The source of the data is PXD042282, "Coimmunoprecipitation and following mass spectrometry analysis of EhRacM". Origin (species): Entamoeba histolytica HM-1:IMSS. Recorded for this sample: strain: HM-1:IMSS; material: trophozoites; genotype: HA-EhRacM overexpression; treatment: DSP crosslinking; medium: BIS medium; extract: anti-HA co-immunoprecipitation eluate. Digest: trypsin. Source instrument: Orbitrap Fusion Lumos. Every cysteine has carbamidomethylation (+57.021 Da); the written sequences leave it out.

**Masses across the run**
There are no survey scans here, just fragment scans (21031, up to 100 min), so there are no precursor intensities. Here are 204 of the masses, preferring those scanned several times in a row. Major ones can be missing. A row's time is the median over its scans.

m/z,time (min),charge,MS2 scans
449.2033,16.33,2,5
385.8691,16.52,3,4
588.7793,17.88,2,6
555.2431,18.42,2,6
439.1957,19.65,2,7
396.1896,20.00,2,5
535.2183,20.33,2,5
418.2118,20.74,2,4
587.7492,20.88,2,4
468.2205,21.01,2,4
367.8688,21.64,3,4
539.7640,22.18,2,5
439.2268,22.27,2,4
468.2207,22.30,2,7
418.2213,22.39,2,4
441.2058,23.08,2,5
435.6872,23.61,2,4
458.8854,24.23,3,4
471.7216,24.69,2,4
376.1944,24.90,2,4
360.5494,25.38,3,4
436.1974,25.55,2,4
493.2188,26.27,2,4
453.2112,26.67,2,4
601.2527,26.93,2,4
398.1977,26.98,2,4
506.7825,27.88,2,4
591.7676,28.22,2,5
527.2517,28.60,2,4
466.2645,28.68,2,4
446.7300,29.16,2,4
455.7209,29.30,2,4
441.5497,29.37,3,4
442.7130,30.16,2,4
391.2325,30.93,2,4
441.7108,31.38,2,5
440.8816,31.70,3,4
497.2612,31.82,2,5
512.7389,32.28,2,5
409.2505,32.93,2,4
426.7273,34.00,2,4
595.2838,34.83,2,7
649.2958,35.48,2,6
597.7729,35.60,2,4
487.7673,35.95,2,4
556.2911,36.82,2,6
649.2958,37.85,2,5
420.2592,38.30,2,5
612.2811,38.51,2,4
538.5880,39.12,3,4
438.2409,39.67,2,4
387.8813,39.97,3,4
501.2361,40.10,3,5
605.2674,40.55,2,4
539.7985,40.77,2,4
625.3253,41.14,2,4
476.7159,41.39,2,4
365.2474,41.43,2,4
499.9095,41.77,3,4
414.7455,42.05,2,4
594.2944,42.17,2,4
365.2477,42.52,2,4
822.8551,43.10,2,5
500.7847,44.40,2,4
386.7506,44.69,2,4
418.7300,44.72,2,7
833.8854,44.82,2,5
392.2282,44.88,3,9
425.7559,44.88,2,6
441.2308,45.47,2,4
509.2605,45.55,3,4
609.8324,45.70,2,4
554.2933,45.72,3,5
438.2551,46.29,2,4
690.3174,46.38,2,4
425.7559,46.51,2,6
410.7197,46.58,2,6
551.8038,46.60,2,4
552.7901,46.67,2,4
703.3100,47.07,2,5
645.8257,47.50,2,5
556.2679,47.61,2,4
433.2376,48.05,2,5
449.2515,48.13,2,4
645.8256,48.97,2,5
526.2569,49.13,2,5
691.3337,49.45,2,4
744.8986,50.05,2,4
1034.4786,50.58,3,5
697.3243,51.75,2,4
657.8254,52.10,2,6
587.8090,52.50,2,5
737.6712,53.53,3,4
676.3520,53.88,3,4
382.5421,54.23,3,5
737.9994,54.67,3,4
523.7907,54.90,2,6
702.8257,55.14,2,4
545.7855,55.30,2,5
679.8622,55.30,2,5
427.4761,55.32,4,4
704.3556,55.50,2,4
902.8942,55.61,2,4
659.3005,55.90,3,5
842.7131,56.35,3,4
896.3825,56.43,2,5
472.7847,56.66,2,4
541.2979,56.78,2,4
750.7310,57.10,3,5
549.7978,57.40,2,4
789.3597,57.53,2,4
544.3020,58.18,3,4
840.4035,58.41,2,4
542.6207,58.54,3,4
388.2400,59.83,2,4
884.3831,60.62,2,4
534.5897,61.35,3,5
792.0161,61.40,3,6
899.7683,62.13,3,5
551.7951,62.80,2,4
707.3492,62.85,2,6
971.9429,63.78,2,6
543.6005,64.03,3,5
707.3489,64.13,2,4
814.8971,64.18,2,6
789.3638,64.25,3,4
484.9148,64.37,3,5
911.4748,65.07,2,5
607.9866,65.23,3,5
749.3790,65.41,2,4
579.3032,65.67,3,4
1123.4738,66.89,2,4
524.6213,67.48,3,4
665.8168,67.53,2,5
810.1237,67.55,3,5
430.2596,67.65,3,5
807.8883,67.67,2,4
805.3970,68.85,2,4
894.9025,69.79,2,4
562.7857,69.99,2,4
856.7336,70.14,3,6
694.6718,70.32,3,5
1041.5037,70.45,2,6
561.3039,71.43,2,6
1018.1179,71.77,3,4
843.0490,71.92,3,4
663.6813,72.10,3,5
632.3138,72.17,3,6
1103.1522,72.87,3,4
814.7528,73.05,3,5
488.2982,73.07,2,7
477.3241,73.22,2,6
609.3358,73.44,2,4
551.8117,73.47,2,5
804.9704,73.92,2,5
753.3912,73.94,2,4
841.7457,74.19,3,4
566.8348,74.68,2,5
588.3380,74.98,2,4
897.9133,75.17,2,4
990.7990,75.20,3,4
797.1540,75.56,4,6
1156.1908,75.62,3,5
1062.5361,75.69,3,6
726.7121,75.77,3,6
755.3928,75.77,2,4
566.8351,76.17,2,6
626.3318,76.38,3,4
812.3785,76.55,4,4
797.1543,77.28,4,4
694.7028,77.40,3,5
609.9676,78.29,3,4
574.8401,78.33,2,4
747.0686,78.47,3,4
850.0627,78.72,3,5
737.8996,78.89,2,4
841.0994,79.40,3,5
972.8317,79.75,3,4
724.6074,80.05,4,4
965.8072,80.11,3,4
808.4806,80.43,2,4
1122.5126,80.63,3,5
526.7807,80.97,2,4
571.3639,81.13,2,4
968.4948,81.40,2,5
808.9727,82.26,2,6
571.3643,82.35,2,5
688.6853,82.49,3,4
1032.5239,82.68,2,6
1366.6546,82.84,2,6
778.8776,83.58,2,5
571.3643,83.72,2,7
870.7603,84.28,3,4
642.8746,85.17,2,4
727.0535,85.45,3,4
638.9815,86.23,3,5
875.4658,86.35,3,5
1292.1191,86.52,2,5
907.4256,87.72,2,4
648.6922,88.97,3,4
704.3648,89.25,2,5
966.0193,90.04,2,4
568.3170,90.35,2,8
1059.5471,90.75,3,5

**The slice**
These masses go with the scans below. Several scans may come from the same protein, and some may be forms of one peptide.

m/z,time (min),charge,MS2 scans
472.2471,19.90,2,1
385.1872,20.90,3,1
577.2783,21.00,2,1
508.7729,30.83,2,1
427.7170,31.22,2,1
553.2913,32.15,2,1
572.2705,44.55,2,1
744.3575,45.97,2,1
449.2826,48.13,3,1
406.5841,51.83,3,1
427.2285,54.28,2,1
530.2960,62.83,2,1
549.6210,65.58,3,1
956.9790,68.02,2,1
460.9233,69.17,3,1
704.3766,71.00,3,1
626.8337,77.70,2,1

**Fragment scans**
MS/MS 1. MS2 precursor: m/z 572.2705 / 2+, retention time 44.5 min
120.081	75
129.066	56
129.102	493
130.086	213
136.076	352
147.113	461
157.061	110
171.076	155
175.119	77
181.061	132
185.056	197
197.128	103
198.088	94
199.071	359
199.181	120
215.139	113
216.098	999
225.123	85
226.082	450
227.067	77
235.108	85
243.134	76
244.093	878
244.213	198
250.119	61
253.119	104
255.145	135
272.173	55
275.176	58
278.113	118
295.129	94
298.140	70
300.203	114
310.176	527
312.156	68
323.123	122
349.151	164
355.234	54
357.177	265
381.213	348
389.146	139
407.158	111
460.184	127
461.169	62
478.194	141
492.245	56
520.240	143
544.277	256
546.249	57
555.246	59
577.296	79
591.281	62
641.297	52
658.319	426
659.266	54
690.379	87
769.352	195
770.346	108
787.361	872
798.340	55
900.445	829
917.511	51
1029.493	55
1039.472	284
Matches:
#1 NELENYAYK [99%]
From: Heat shock protein 70 family (EHI_001950, C4M5K9)
What each peak is: y1-H2O (129.102) | y1-NH3 (130.086) | immonium Y (136.076) | y1 (147.113) | int EL-CO (215.139) | a2 (216.098) | int EL-H2O (225.123) | b2-H2O (226.082) | b2-NH3 (227.067) | int YA (235.108) | int EL (243.134) | b2 (244.093) | int NY-CO (250.119) | int NY (278.113) | y2 (310.176) | int NYA (349.151) | b3 (357.177) | y3 (381.213) | int ENY-H2O (389.146) | int ENY (407.158) | int ENYA (478.194) | int LENY (520.240) | y4 (544.277) | y5-NH3 (641.297) | y5 (658.319) | y6-H2O (769.352) | y6 (787.361) | y7 (900.445) | y8 (1029.493)

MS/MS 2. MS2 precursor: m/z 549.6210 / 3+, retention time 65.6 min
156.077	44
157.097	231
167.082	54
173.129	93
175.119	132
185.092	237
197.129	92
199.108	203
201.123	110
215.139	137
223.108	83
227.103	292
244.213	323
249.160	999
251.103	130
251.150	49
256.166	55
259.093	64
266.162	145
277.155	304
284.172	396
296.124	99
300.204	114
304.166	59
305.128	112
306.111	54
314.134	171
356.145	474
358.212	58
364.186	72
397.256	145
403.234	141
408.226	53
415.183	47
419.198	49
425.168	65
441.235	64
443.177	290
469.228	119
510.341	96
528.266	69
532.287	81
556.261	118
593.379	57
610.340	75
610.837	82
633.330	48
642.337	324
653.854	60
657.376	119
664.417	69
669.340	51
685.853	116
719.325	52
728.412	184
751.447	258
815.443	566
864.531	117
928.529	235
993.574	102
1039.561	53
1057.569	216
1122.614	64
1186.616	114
Matches:
#1 IYSPEEISAM(+15.99)IIHK [99%]
From: Heat shock protein 70 family (EHI_001950, C4M5K9)
What each peak is: int SP-CO (157.097) | int SP-H2O (167.082) | int IS-CO (173.129) | int SP (185.092) | int PE-CO (199.108) | int IS (201.123) | int YS-CO (223.108) | int PE (227.103) | a2 (249.160) | int YS (251.103) | int IH (251.150) | int EE (259.093) | y2-H2O (266.162) | b2 (277.155) | y2 (284.172) | int SPE-H2O (296.124) | int SAM(+15.99) (306.111) | int SPE (314.134) | int PEE (356.145) | b3 (364.186) | y3 (397.256) | y7++ (408.226) | int ISAM(+15.99) (419.198) | int SPEE (443.177) | int PEEI (469.228) | y4 (510.341) | int PEEIS (556.261) | y5-CH4SO (593.379) | y11-CH4SO++ (610.340) | y11-CH4SO++ isotope (610.837) | y11-H2O++ (633.330) | y11++ (642.337) | y12-CH4SO++ (653.854) | y5 (657.376) | y6-CH4SO (664.417) | y12++ (685.853) | b6 (719.325) | y6 (728.412) | y7-CH4SO (751.447) | y7 (815.443) | y8-CH4SO (864.531) | y8 (928.529) | y9-CH4SO (993.574) | y9-H2O (1039.561) | y9 (1057.569) | y10-CH4SO (1122.614) | y10 (1186.616)

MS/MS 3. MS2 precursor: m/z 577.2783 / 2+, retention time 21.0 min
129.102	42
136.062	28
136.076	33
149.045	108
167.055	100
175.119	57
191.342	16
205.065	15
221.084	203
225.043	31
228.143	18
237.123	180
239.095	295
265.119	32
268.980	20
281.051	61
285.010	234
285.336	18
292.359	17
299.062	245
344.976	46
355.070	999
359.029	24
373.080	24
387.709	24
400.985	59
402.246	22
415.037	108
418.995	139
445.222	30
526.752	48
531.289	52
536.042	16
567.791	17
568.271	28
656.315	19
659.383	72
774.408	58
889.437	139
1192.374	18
Matches:
#1 TYDDKEVQR [99%]
From: Heat shock protein 70 family (EHI_001950, C4M5K9)
What each peak is: immonium Y (136.076) | y1 (175.119) | a2 (237.123) | b2 (265.119) | y6++ (387.709) | y3 (402.246) | y7++ (445.222) | y8++ (526.752) | y4 (531.289) | parent-H2O++ (568.271) | y5 (659.383) | y6 (774.408) | y7 (889.437)

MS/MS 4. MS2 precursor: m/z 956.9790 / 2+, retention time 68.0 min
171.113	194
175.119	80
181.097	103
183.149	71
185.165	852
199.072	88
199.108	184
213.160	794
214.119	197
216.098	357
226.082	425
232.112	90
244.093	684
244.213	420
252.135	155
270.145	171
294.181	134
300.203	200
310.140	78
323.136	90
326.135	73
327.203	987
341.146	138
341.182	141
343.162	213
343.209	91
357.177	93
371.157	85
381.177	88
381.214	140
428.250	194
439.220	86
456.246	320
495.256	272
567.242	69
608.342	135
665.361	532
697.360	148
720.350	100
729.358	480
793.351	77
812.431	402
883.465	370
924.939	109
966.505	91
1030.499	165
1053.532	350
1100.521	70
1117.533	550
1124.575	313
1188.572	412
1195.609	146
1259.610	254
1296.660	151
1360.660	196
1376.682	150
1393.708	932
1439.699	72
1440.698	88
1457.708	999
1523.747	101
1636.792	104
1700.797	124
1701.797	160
Matches:
#1 IVNEPTAASM(+15.99)AFGLNSFK [99%]
From: Heat shock protein 70 family (EHI_001950, C4M5K9)
What each peak is: int GL (171.113) | int PT-H2O (181.097) | a2 (185.165) | int PT (199.108) | b2 (213.160) | int VN (214.119) | int NE-CO (216.098) | int NE-H2O (226.082) | int NE (244.093) | int PTA-H2O (252.135) | int PTA (270.145) | y2 (294.181) | int NEP-H2O (323.136) | b3 (327.203) | int NEP (341.146) | int PTAA (341.182) | int VNE (343.162) | y3 (381.214) | a4 (428.250) | b4-NH3 (439.220) | b4 (456.246) | y4 (495.256) | y5 (608.342) | y6 (665.361) | y14-CH4SO++ (697.360) | y14-H2O++ (720.350) | y14++ (729.358) | y7 (812.431) | y9-CH4SO (966.505) | y10-CH4SO (1053.532) | y10 (1117.533) | y11-CH4SO (1124.575) | y11 (1188.572) | y12-CH4SO (1195.609) | y12 (1259.610) | y13-CH4SO (1296.660) | y13 (1360.660) | y14-CH4SO (1393.708) | y14-H2O (1439.699) | y14-H2O isotope (1440.698) | y14 (1457.708) | y16-CH4SO (1636.792) | y16 (1700.797) | y16 isotope (1701.797)

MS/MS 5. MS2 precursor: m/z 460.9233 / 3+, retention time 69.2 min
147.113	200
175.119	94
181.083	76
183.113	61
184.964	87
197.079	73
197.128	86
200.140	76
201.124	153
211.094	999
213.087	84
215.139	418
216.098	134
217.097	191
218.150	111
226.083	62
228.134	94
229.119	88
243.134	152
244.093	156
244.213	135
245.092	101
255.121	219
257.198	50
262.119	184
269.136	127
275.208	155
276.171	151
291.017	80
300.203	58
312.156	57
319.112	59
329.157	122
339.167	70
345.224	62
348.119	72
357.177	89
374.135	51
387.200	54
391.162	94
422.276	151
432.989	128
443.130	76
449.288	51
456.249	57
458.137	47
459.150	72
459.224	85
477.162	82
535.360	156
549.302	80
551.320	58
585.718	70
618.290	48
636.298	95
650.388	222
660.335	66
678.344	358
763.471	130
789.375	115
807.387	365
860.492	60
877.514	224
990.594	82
Matches:
#1 FNELNLDLFKK [99%]
From: Heat shock protein 70 family (EHI_001950, C4M5K9)
What each peak is: y1 (147.113) | b2-NH3 (245.092) | y2-H2O (257.198) | b2 (262.119) | y2 (275.208) | int NEL-H2O (339.167) | int NEL (357.177) | b3-NH3 (374.135) | b3 (391.162) | y3 (422.276) | int LNLD (456.249) | y4 (535.360) | y9-H2O++ (551.320) | b5 (618.290) | y5 (650.388) | y6 (763.471) | y7-NH3 (860.492) | y7 (877.514) | y8 (990.594)

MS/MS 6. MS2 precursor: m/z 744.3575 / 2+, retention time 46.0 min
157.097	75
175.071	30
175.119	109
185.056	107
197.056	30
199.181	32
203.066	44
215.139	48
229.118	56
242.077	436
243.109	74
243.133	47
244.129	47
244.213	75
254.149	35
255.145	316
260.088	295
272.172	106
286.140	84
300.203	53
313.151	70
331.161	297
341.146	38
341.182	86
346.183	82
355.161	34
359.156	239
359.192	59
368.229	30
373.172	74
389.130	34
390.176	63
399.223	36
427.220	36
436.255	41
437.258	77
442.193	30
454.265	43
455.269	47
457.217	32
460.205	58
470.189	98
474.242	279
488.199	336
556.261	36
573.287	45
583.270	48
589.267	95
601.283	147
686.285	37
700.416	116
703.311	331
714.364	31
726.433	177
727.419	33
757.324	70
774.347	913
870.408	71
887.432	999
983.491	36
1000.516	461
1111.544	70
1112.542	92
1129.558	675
Matches:
#1 DSGVEIIANDQGNR [99%]
From: Heat shock protein 70 family (EHI_001950, C4M5K9)
What each peak is: int GV (157.097) | a2 (175.071) | y1 (175.119) | b2-H2O (185.056) | b2 (203.066) | int EI-CO (215.139) | int VE (229.118) | b3-H2O (242.077) | int EI (243.133) | int SGV (244.129) | b3 (260.088) | int GVE (286.140) | a4 (331.161) | b4-H2O (341.146) | y3 (346.183) | b4 (359.156) | int SGVE (373.172) | int GVEI (399.223) | y4-NH3 (457.217) | a5 (460.205) | b5-H2O (470.189) | y4 (474.242) | b5 (488.199) | a6 (573.287) | b6-H2O (583.270) | y5 (589.267) | b6 (601.283) | y6-NH3 (686.285) | y6 (703.311) | b7 (714.364) | y7-NH3 (757.324) | y7 (774.347) | y8-NH3 (870.408) | y8 (887.432) | y9-NH3 (983.491) | y9 (1000.516) | y10-H2O (1111.544) | y10-H2O isotope (1112.542) | y10 (1129.558)

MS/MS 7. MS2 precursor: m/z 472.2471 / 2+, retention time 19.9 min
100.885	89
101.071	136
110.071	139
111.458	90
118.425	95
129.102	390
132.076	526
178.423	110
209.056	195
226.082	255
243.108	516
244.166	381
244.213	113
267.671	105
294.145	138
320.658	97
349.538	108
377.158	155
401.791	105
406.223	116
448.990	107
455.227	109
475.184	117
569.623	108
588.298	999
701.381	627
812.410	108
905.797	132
Matches:
#1 NQITENPK [90%]
From: Heat shock protein 70 family (EHI_001950, C4M5K9)
What each peak is: immonium Q (101.071) | y1-H2O (129.102) | b2-NH3 (226.082) | b2 (243.108) | y2 (244.166) | y7-H2O++ (406.223) | y5 (588.298) | y6 (701.381) | y7-NH3 (812.410)

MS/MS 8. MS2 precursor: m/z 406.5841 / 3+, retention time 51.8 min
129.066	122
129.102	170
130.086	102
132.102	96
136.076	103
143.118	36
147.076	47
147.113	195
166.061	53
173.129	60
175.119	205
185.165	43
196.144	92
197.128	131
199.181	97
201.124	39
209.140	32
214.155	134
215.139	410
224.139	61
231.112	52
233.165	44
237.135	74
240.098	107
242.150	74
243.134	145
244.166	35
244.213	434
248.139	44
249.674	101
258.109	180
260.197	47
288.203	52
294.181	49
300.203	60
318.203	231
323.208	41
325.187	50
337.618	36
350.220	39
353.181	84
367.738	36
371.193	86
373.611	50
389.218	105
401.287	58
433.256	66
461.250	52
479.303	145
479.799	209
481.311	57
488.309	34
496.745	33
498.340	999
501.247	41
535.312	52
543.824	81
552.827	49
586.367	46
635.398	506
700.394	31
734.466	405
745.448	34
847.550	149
Matches:
#1 LEQIVHPILR [99%]
From: Heat shock protein 70 family (EHI_001950, C4M5K9)
What each peak is: y1 (175.119) | int VH-CO (209.140) | int QI-CO (214.155) | a2 (215.139) | int VH (237.135) | int EQ-H2O (240.098) | int QI (242.150) | b2 (243.134) | y4++ (249.674) | int EQ (258.109) | y2 (288.203) | y5++ (318.203) | int IVH (350.220) | b3-H2O (353.181) | y6++ (367.738) | b3 (371.193) | y3 (401.287) | y8-NH3++ (479.799) | y4-NH3 (481.311) | y8++ (488.309) | y4 (498.340) | y9-H2O++ (543.824) | y9++ (552.827) | y5 (635.398) | y6 (734.466) | y7 (847.550)

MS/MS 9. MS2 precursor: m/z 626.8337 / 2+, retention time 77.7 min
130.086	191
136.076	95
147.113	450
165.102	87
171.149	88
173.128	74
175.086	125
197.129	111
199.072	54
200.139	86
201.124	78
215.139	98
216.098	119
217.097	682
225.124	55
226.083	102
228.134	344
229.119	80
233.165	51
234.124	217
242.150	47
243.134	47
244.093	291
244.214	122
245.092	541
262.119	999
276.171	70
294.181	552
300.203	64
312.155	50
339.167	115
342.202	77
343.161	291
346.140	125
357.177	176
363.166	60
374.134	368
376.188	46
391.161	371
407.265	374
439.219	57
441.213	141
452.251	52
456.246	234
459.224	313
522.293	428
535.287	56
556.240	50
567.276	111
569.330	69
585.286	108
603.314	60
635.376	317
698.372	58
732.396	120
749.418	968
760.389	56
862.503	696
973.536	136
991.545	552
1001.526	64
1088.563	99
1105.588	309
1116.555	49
Compared with scan 5, the neutral mass is about 128.10 Da lighter. The peaks in common include that scan's b2, b3 and y1. Moved by the same mass: scan 5's y3 to 294.181 (y2 here), y4 to 407.265 (y3 here), y5 to 522.293 (y4 here), y6 to 635.376 (y5 here), y7 to 749.418 (y6 here).
Matches:
#1 FNELNLDLFK [99%]
From: Heat shock protein 70 family (EHI_001950, C4M5K9)
What each peak is: y1-NH3 (130.086) | y1 (147.113) | int LN-CO (200.139) | int LD-CO (201.124) | int EL-CO (215.139) | int NE-CO (216.098) | int EL-H2O (225.124) | int NE-H2O (226.083) | int LN (228.134) | int LD (229.119) | a2 (234.124) | int EL (243.134) | int NE (244.093) | b2-NH3 (245.092) | b2 (262.119) | y2-H2O (276.171) | y2 (294.181) | int NEL-H2O (339.167) | int LDL (342.202) | int NLD (343.161) | int NEL (357.177) | a3 (363.166) | b3-NH3 (374.134) | int DLF (376.188) | b3 (391.161) | y3 (407.265) | int LNLD (456.246) | y4 (522.293) | y5 (635.376) | y6-NH3 (732.396) | y6 (749.418) | y7 (862.503) | y8-H2O (973.536) | y8 (991.545) | y9-NH3 (1088.563) | y9 (1105.588)

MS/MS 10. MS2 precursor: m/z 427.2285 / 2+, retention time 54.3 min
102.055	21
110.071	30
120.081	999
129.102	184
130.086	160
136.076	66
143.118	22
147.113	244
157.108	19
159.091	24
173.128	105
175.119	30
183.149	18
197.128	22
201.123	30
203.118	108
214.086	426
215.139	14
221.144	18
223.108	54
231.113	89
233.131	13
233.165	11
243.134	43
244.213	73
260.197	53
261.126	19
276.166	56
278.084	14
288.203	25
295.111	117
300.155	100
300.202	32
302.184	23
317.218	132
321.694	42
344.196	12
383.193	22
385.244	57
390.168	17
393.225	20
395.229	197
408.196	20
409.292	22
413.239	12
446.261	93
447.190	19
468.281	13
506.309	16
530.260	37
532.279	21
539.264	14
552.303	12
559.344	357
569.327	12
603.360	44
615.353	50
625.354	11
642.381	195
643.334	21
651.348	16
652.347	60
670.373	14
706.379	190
Matches:
#1 FM(+15.99)LEGIK [99%]
From: Heat shock protein 70 family (EHI_001950, C4M5K9)
What each peak is: immonium E (102.055) | immonium F (120.081) | y1-H2O (129.102) | y1-NH3 (130.086) | y1 (147.113) | int LE-CO (215.139) | b2-CH4SO (231.113) | int M(+15.99)L-CO (233.131) | int LE (243.134) | y2 (260.197) | int M(+15.99)L (261.126) | b2 (295.111) | int LEG (300.155) | y3 (317.218) | b3-CH4SO (344.196) | int M(+15.99)LE (390.168) | parent-CH4SO++ (395.229) | b3 (408.196) | int LEGI (413.239) | y4 (446.261) | int M(+15.99)LEG (447.190) | b5-CH4SO (530.260) | y5 (559.344) | y6-CH4SO (642.381) | y6 (706.379)

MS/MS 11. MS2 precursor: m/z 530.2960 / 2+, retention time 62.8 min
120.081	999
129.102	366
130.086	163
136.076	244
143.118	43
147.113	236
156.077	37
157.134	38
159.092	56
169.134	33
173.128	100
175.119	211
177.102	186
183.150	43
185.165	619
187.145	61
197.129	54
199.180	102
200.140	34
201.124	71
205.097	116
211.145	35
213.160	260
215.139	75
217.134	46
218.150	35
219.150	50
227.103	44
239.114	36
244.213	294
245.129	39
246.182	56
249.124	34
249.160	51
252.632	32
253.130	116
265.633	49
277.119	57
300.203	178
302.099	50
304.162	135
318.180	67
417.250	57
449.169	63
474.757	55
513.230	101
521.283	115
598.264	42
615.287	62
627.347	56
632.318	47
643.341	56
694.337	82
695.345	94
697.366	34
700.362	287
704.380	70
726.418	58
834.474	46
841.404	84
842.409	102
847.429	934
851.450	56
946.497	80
Matches:
#1 IVFGIPEER [98%]
From: CCZ1/INTU/HSP4 first Longin domain-containing protein (EHI_155740, C4LWC3)
What each peak is: immonium F (120.081) | y1 (175.119) | int FG-CO (177.102) | int IP-CO (183.150) | a2 (185.165) | int FG (205.097) | int IP (211.145) | b2 (213.160) | int PE (227.103) | y4++ (265.633) | y2 (304.162) | int FGI (318.180) | b4 (417.250) | y4-NH3 (513.230) | y5 (643.341) | y6 (700.362) | y7 (847.429) | y8 (946.497)

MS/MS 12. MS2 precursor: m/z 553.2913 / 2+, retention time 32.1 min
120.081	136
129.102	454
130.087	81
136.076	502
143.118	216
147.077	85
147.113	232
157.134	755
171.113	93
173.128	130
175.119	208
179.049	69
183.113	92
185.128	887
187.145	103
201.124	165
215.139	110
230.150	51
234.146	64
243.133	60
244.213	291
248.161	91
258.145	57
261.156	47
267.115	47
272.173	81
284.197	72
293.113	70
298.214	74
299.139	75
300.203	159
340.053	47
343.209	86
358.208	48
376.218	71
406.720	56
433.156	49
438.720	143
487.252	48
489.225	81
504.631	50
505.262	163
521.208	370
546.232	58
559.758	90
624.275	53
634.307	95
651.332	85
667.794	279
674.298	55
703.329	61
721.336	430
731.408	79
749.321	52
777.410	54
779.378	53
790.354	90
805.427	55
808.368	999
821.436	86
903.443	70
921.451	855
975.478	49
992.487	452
Matches:
#1 IALSSEEQTK [99%]
From: Heat shock protein 70 family (EHI_001950, C4M5K9)
What each peak is: y1-H2O (129.102) | y1-NH3 (130.087) | y1 (147.113) | a2 (157.134) | int LS-CO (173.128) | int LS-H2O (183.113) | b2 (185.128) | int LS (201.124) | y2-H2O (230.150) | y2 (248.161) | b3 (298.214) | y3-H2O (358.208) | y3 (376.218) | int SSEE (433.156) | y4-H2O (487.252) | y4 (505.262) | y5 (634.307) | y6-H2O (703.329) | y6 (721.336) | y7-H2O (790.354) | y7 (808.368) | y8-H2O (903.443) | y8 (921.451) | y9 (992.487)

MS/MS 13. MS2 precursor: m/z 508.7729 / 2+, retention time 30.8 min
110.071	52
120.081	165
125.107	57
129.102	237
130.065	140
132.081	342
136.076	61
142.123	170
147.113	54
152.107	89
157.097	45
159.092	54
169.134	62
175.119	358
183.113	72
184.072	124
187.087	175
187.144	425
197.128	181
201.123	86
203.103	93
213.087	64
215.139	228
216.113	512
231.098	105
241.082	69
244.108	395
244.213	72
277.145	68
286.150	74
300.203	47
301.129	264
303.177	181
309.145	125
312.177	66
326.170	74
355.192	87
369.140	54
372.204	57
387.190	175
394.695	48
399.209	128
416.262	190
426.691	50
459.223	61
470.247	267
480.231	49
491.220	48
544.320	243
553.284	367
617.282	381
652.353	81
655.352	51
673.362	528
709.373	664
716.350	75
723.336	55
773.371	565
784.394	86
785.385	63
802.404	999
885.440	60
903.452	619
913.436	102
Matches:
#1 LTEEQIQR [99%]
From: Heat shock protein 70 family (EHI_001950, C4M5K9)
What each peak is: y1 (175.119) | a2 (187.144) | b2-H2O (197.128) | b2 (215.139) | y2-NH3 (286.150) | y2 (303.177) | b3-H2O (326.170) | y3 (416.262) | y4 (544.320) | y5-H2O (655.352) | y5 (673.362) | y6-H2O (784.394) | y6-NH3 (785.385) | y6 (802.404) | y7-H2O (885.440) | y7 (903.452)
Probable co-eluting peptide: GWGVM(+15.99)ASHR, charge 2, m/z 508.74; its peaks: b2 (244.108) | b3 (301.129) | y2 (312.177) | y3 (399.209) | y4 (470.247) | y5 (617.282) | y6 (716.350) | y7 (773.371)

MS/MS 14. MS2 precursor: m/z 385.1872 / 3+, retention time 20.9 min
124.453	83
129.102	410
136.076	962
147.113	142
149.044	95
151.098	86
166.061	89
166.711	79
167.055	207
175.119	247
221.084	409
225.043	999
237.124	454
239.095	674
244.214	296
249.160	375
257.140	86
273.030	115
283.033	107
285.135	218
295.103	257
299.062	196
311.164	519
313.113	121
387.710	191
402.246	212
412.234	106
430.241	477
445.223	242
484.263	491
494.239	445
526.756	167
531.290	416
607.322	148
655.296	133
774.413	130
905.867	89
The same neutral mass as scan 3, at another charge and at about the same time. Shared peaks include scan 3's y1, y3, y4, y6, y6++, y7++ and y8++.
Matches:
#1 TYDDKEVQR [99%]
From: Heat shock protein 70 family (EHI_001950, C4M5K9)
What each peak is: immonium Y (136.076) | y1 (175.119) | a2 (237.124) | y4-H2O++ (257.140) | y6++ (387.710) | y3 (402.246) | y7++ (445.223) | y8++ (526.756) | y4 (531.290) | y6 (774.413)

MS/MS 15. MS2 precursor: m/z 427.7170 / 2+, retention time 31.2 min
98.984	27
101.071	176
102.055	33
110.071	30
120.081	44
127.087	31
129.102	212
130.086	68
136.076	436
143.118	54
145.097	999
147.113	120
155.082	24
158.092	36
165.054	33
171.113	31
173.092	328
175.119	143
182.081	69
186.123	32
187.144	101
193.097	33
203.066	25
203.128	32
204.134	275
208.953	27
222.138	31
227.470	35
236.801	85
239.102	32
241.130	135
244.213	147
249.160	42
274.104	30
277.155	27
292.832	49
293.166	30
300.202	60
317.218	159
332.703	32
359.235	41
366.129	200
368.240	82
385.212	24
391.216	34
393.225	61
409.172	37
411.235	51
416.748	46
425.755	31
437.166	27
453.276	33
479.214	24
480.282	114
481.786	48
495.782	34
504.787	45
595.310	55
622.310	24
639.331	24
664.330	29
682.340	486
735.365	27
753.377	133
Matches:
#1 TASDYLGK [99%]
From: Heat shock protein 70 family (EHI_001950, C4M5K9)
What each peak is: y1-H2O (129.102) | y1-NH3 (130.086) | immonium Y (136.076) | int LG-CO (143.118) | a2 (145.097) | y1 (147.113) | b2-H2O (155.082) | int LG (171.113) | b2 (173.092) | y2-H2O (186.123) | int SD (203.066) | y2 (204.134) | int YL-CO (249.160) | int ASD (274.104) | int YL (277.155) | y3 (317.218) | int SDY (366.129) | int ASDY (437.166) | int SDYL (479.214) | y4 (480.282) | y5 (595.310) | y6-H2O (664.330) | y6 (682.340) | y7-H2O (735.365) | y7 (753.377)

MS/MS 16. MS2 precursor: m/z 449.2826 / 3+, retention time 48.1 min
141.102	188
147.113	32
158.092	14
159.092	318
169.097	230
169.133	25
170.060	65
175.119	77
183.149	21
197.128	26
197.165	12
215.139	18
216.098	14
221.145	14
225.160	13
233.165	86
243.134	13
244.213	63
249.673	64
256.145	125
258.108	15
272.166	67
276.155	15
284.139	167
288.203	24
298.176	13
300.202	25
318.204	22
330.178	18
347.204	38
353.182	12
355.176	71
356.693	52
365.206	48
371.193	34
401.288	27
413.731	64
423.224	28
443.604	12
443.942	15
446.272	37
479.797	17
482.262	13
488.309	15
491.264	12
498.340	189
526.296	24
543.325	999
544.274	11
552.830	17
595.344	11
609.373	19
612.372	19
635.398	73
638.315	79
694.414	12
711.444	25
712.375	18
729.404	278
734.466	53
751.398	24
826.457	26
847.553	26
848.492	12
Relative to scan 8, this peptide measures about 128.10 Da heavier. The peaks in common include that scan's y4, y4++, y5, y5++, y6, y7, y8++ and y9++.
Matches:
#1 KLEQIVHPILR [99%]
From: Heat shock protein 70 family (EHI_001950, C4M5K9)
What each peak is: y1-NH3 (158.092) | y1 (175.119) | b2-NH3 (225.160) | y4++ (249.673) | y2 (288.203) | b5-NH3++ (298.176) | y5++ (318.204) | y3 (401.288) | parent-NH3+++ (443.604) | parent-NH3+++ isotope (443.942) | y8-NH3++ (479.797) | b4-NH3 (482.262) | y8++ (488.309) | y4 (498.340) | y9++ (552.830) | b5-NH3 (595.344) | y10++ (609.373) | b5 (612.372) | y5 (635.398) | b6-NH3 (694.414) | b6 (711.444) | y6 (734.466) | y7 (847.553) | b7 (848.492)
Probable co-eluting peptide: APWPVTAR, charge 2, m/z 449.25; its peaks: b2 (169.097) | y3 (347.204) | b3 (355.176) | y4 (446.272) | y5 (543.325) | y6 (729.404) | y7 (826.457)

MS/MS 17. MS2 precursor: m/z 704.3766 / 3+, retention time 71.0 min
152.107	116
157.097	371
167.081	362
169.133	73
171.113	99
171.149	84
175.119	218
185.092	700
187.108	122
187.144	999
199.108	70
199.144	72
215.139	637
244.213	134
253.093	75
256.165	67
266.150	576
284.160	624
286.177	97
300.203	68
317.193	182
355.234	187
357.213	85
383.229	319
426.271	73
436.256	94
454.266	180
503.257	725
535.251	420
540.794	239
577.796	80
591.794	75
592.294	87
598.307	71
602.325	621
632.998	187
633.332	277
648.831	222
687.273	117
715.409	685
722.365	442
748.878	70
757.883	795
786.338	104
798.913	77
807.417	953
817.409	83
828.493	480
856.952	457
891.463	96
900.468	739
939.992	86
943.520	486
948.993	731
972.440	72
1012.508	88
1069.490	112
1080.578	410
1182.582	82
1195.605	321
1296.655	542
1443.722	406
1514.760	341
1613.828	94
Matches:
#1 ITPSVVAFTDHDILVGEAAR [99%]
From: Heat shock protein 70 family (EHI_001950, C4M5K9)
What each peak is: int VG (157.097) | int PS-H2O (167.081) | int VA (171.113) | int VV-CO (171.149) | y1 (175.119) | int PS (185.092) | int SV (187.108) | a2 (187.144) | int TP (199.108) | int VV (199.144) | b2 (215.139) | int DH (253.093) | int PSV-H2O (266.150) | int PSV (284.160) | int SVV (286.177) | y3 (317.193) | int SVVA (357.213) | int PSVV (383.229) | int PSVVA (454.266) | y5 (503.257) | y10++ (540.794) | y11++ (598.307) | y6 (602.325) | y18+++ (632.998) | y18+++ isotope (633.332) | y12++ (648.831) | y7 (715.409) | y13++ (722.365) | y14-H2O++ (748.878) | y14++ (757.883) | y15++ (807.417) | y8 (828.493) | y16++ (856.952) | y17-H2O++ (891.463) | y17++ (900.468) | y18-H2O++ (939.992) | y9 (943.520) | y18++ (948.993) | y10 (1080.578) | y11 (1195.605) | y12 (1296.655) | y13 (1443.722) | y14 (1514.760) | y15 (1613.828)

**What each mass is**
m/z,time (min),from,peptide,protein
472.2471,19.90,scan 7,NQITENPK,Heat shock protein 70 family (C4M5K9)
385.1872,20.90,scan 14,TYDDKEVQR,Heat shock protein 70 family (C4M5K9)
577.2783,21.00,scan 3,TYDDKEVQR,Heat shock protein 70 family (C4M5K9)
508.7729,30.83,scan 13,LTEEQIQR,Heat shock protein 70 family (C4M5K9)
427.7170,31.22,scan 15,TASDYLGK,Heat shock protein 70 family (C4M5K9)
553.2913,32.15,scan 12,IALSSEEQTK,Heat shock protein 70 family (C4M5K9)
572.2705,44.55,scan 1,NELENYAYK,Heat shock protein 70 family (C4M5K9)
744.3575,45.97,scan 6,DSGVEIIANDQGNR,Heat shock protein 70 family (C4M5K9)
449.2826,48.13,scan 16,KLEQIVHPILR,Heat shock protein 70 family (C4M5K9)
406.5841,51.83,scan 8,LEQIVHPILR,Heat shock protein 70 family (C4M5K9)
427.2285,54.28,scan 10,FM(+15.99)LEGIK,Heat shock protein 70 family (C4M5K9)
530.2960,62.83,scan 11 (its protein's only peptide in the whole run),IVFGIPEER,CCZ1/INTU/HSP4 first Longin domain-containing protein (C4LWC3) (rests on one peptide)
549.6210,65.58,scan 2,IYSPEEISAM(+15.99)IIHK,Heat shock protein 70 family (C4M5K9)
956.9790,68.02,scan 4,IVNEPTAASM(+15.99)AFGLNSFK,Heat shock protein 70 family (C4M5K9)
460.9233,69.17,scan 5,FNELNLDLFKK,Heat shock protein 70 family (C4M5K9)
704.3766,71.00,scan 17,ITPSVVAFTDHDILVGEAAR,Heat shock protein 70 family (C4M5K9)
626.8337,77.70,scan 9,FNELNLDLFK,Heat shock protein 70 family (C4M5K9)

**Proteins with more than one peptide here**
- Scans 1, 2, 3, 4, 5, 6, 7, 8, 9, 10, 12, 13, 14, 15, 16 and 17: 15 peptides of Heat shock protein 70 family (EHI_001950, C4M5K9). These scans cover residues 37-78, 91-99, 127-140, 144-151, 186-203, 285-294, 315-325, 470-476, 521-528, 551-559 and 610-620 of its 660 residues.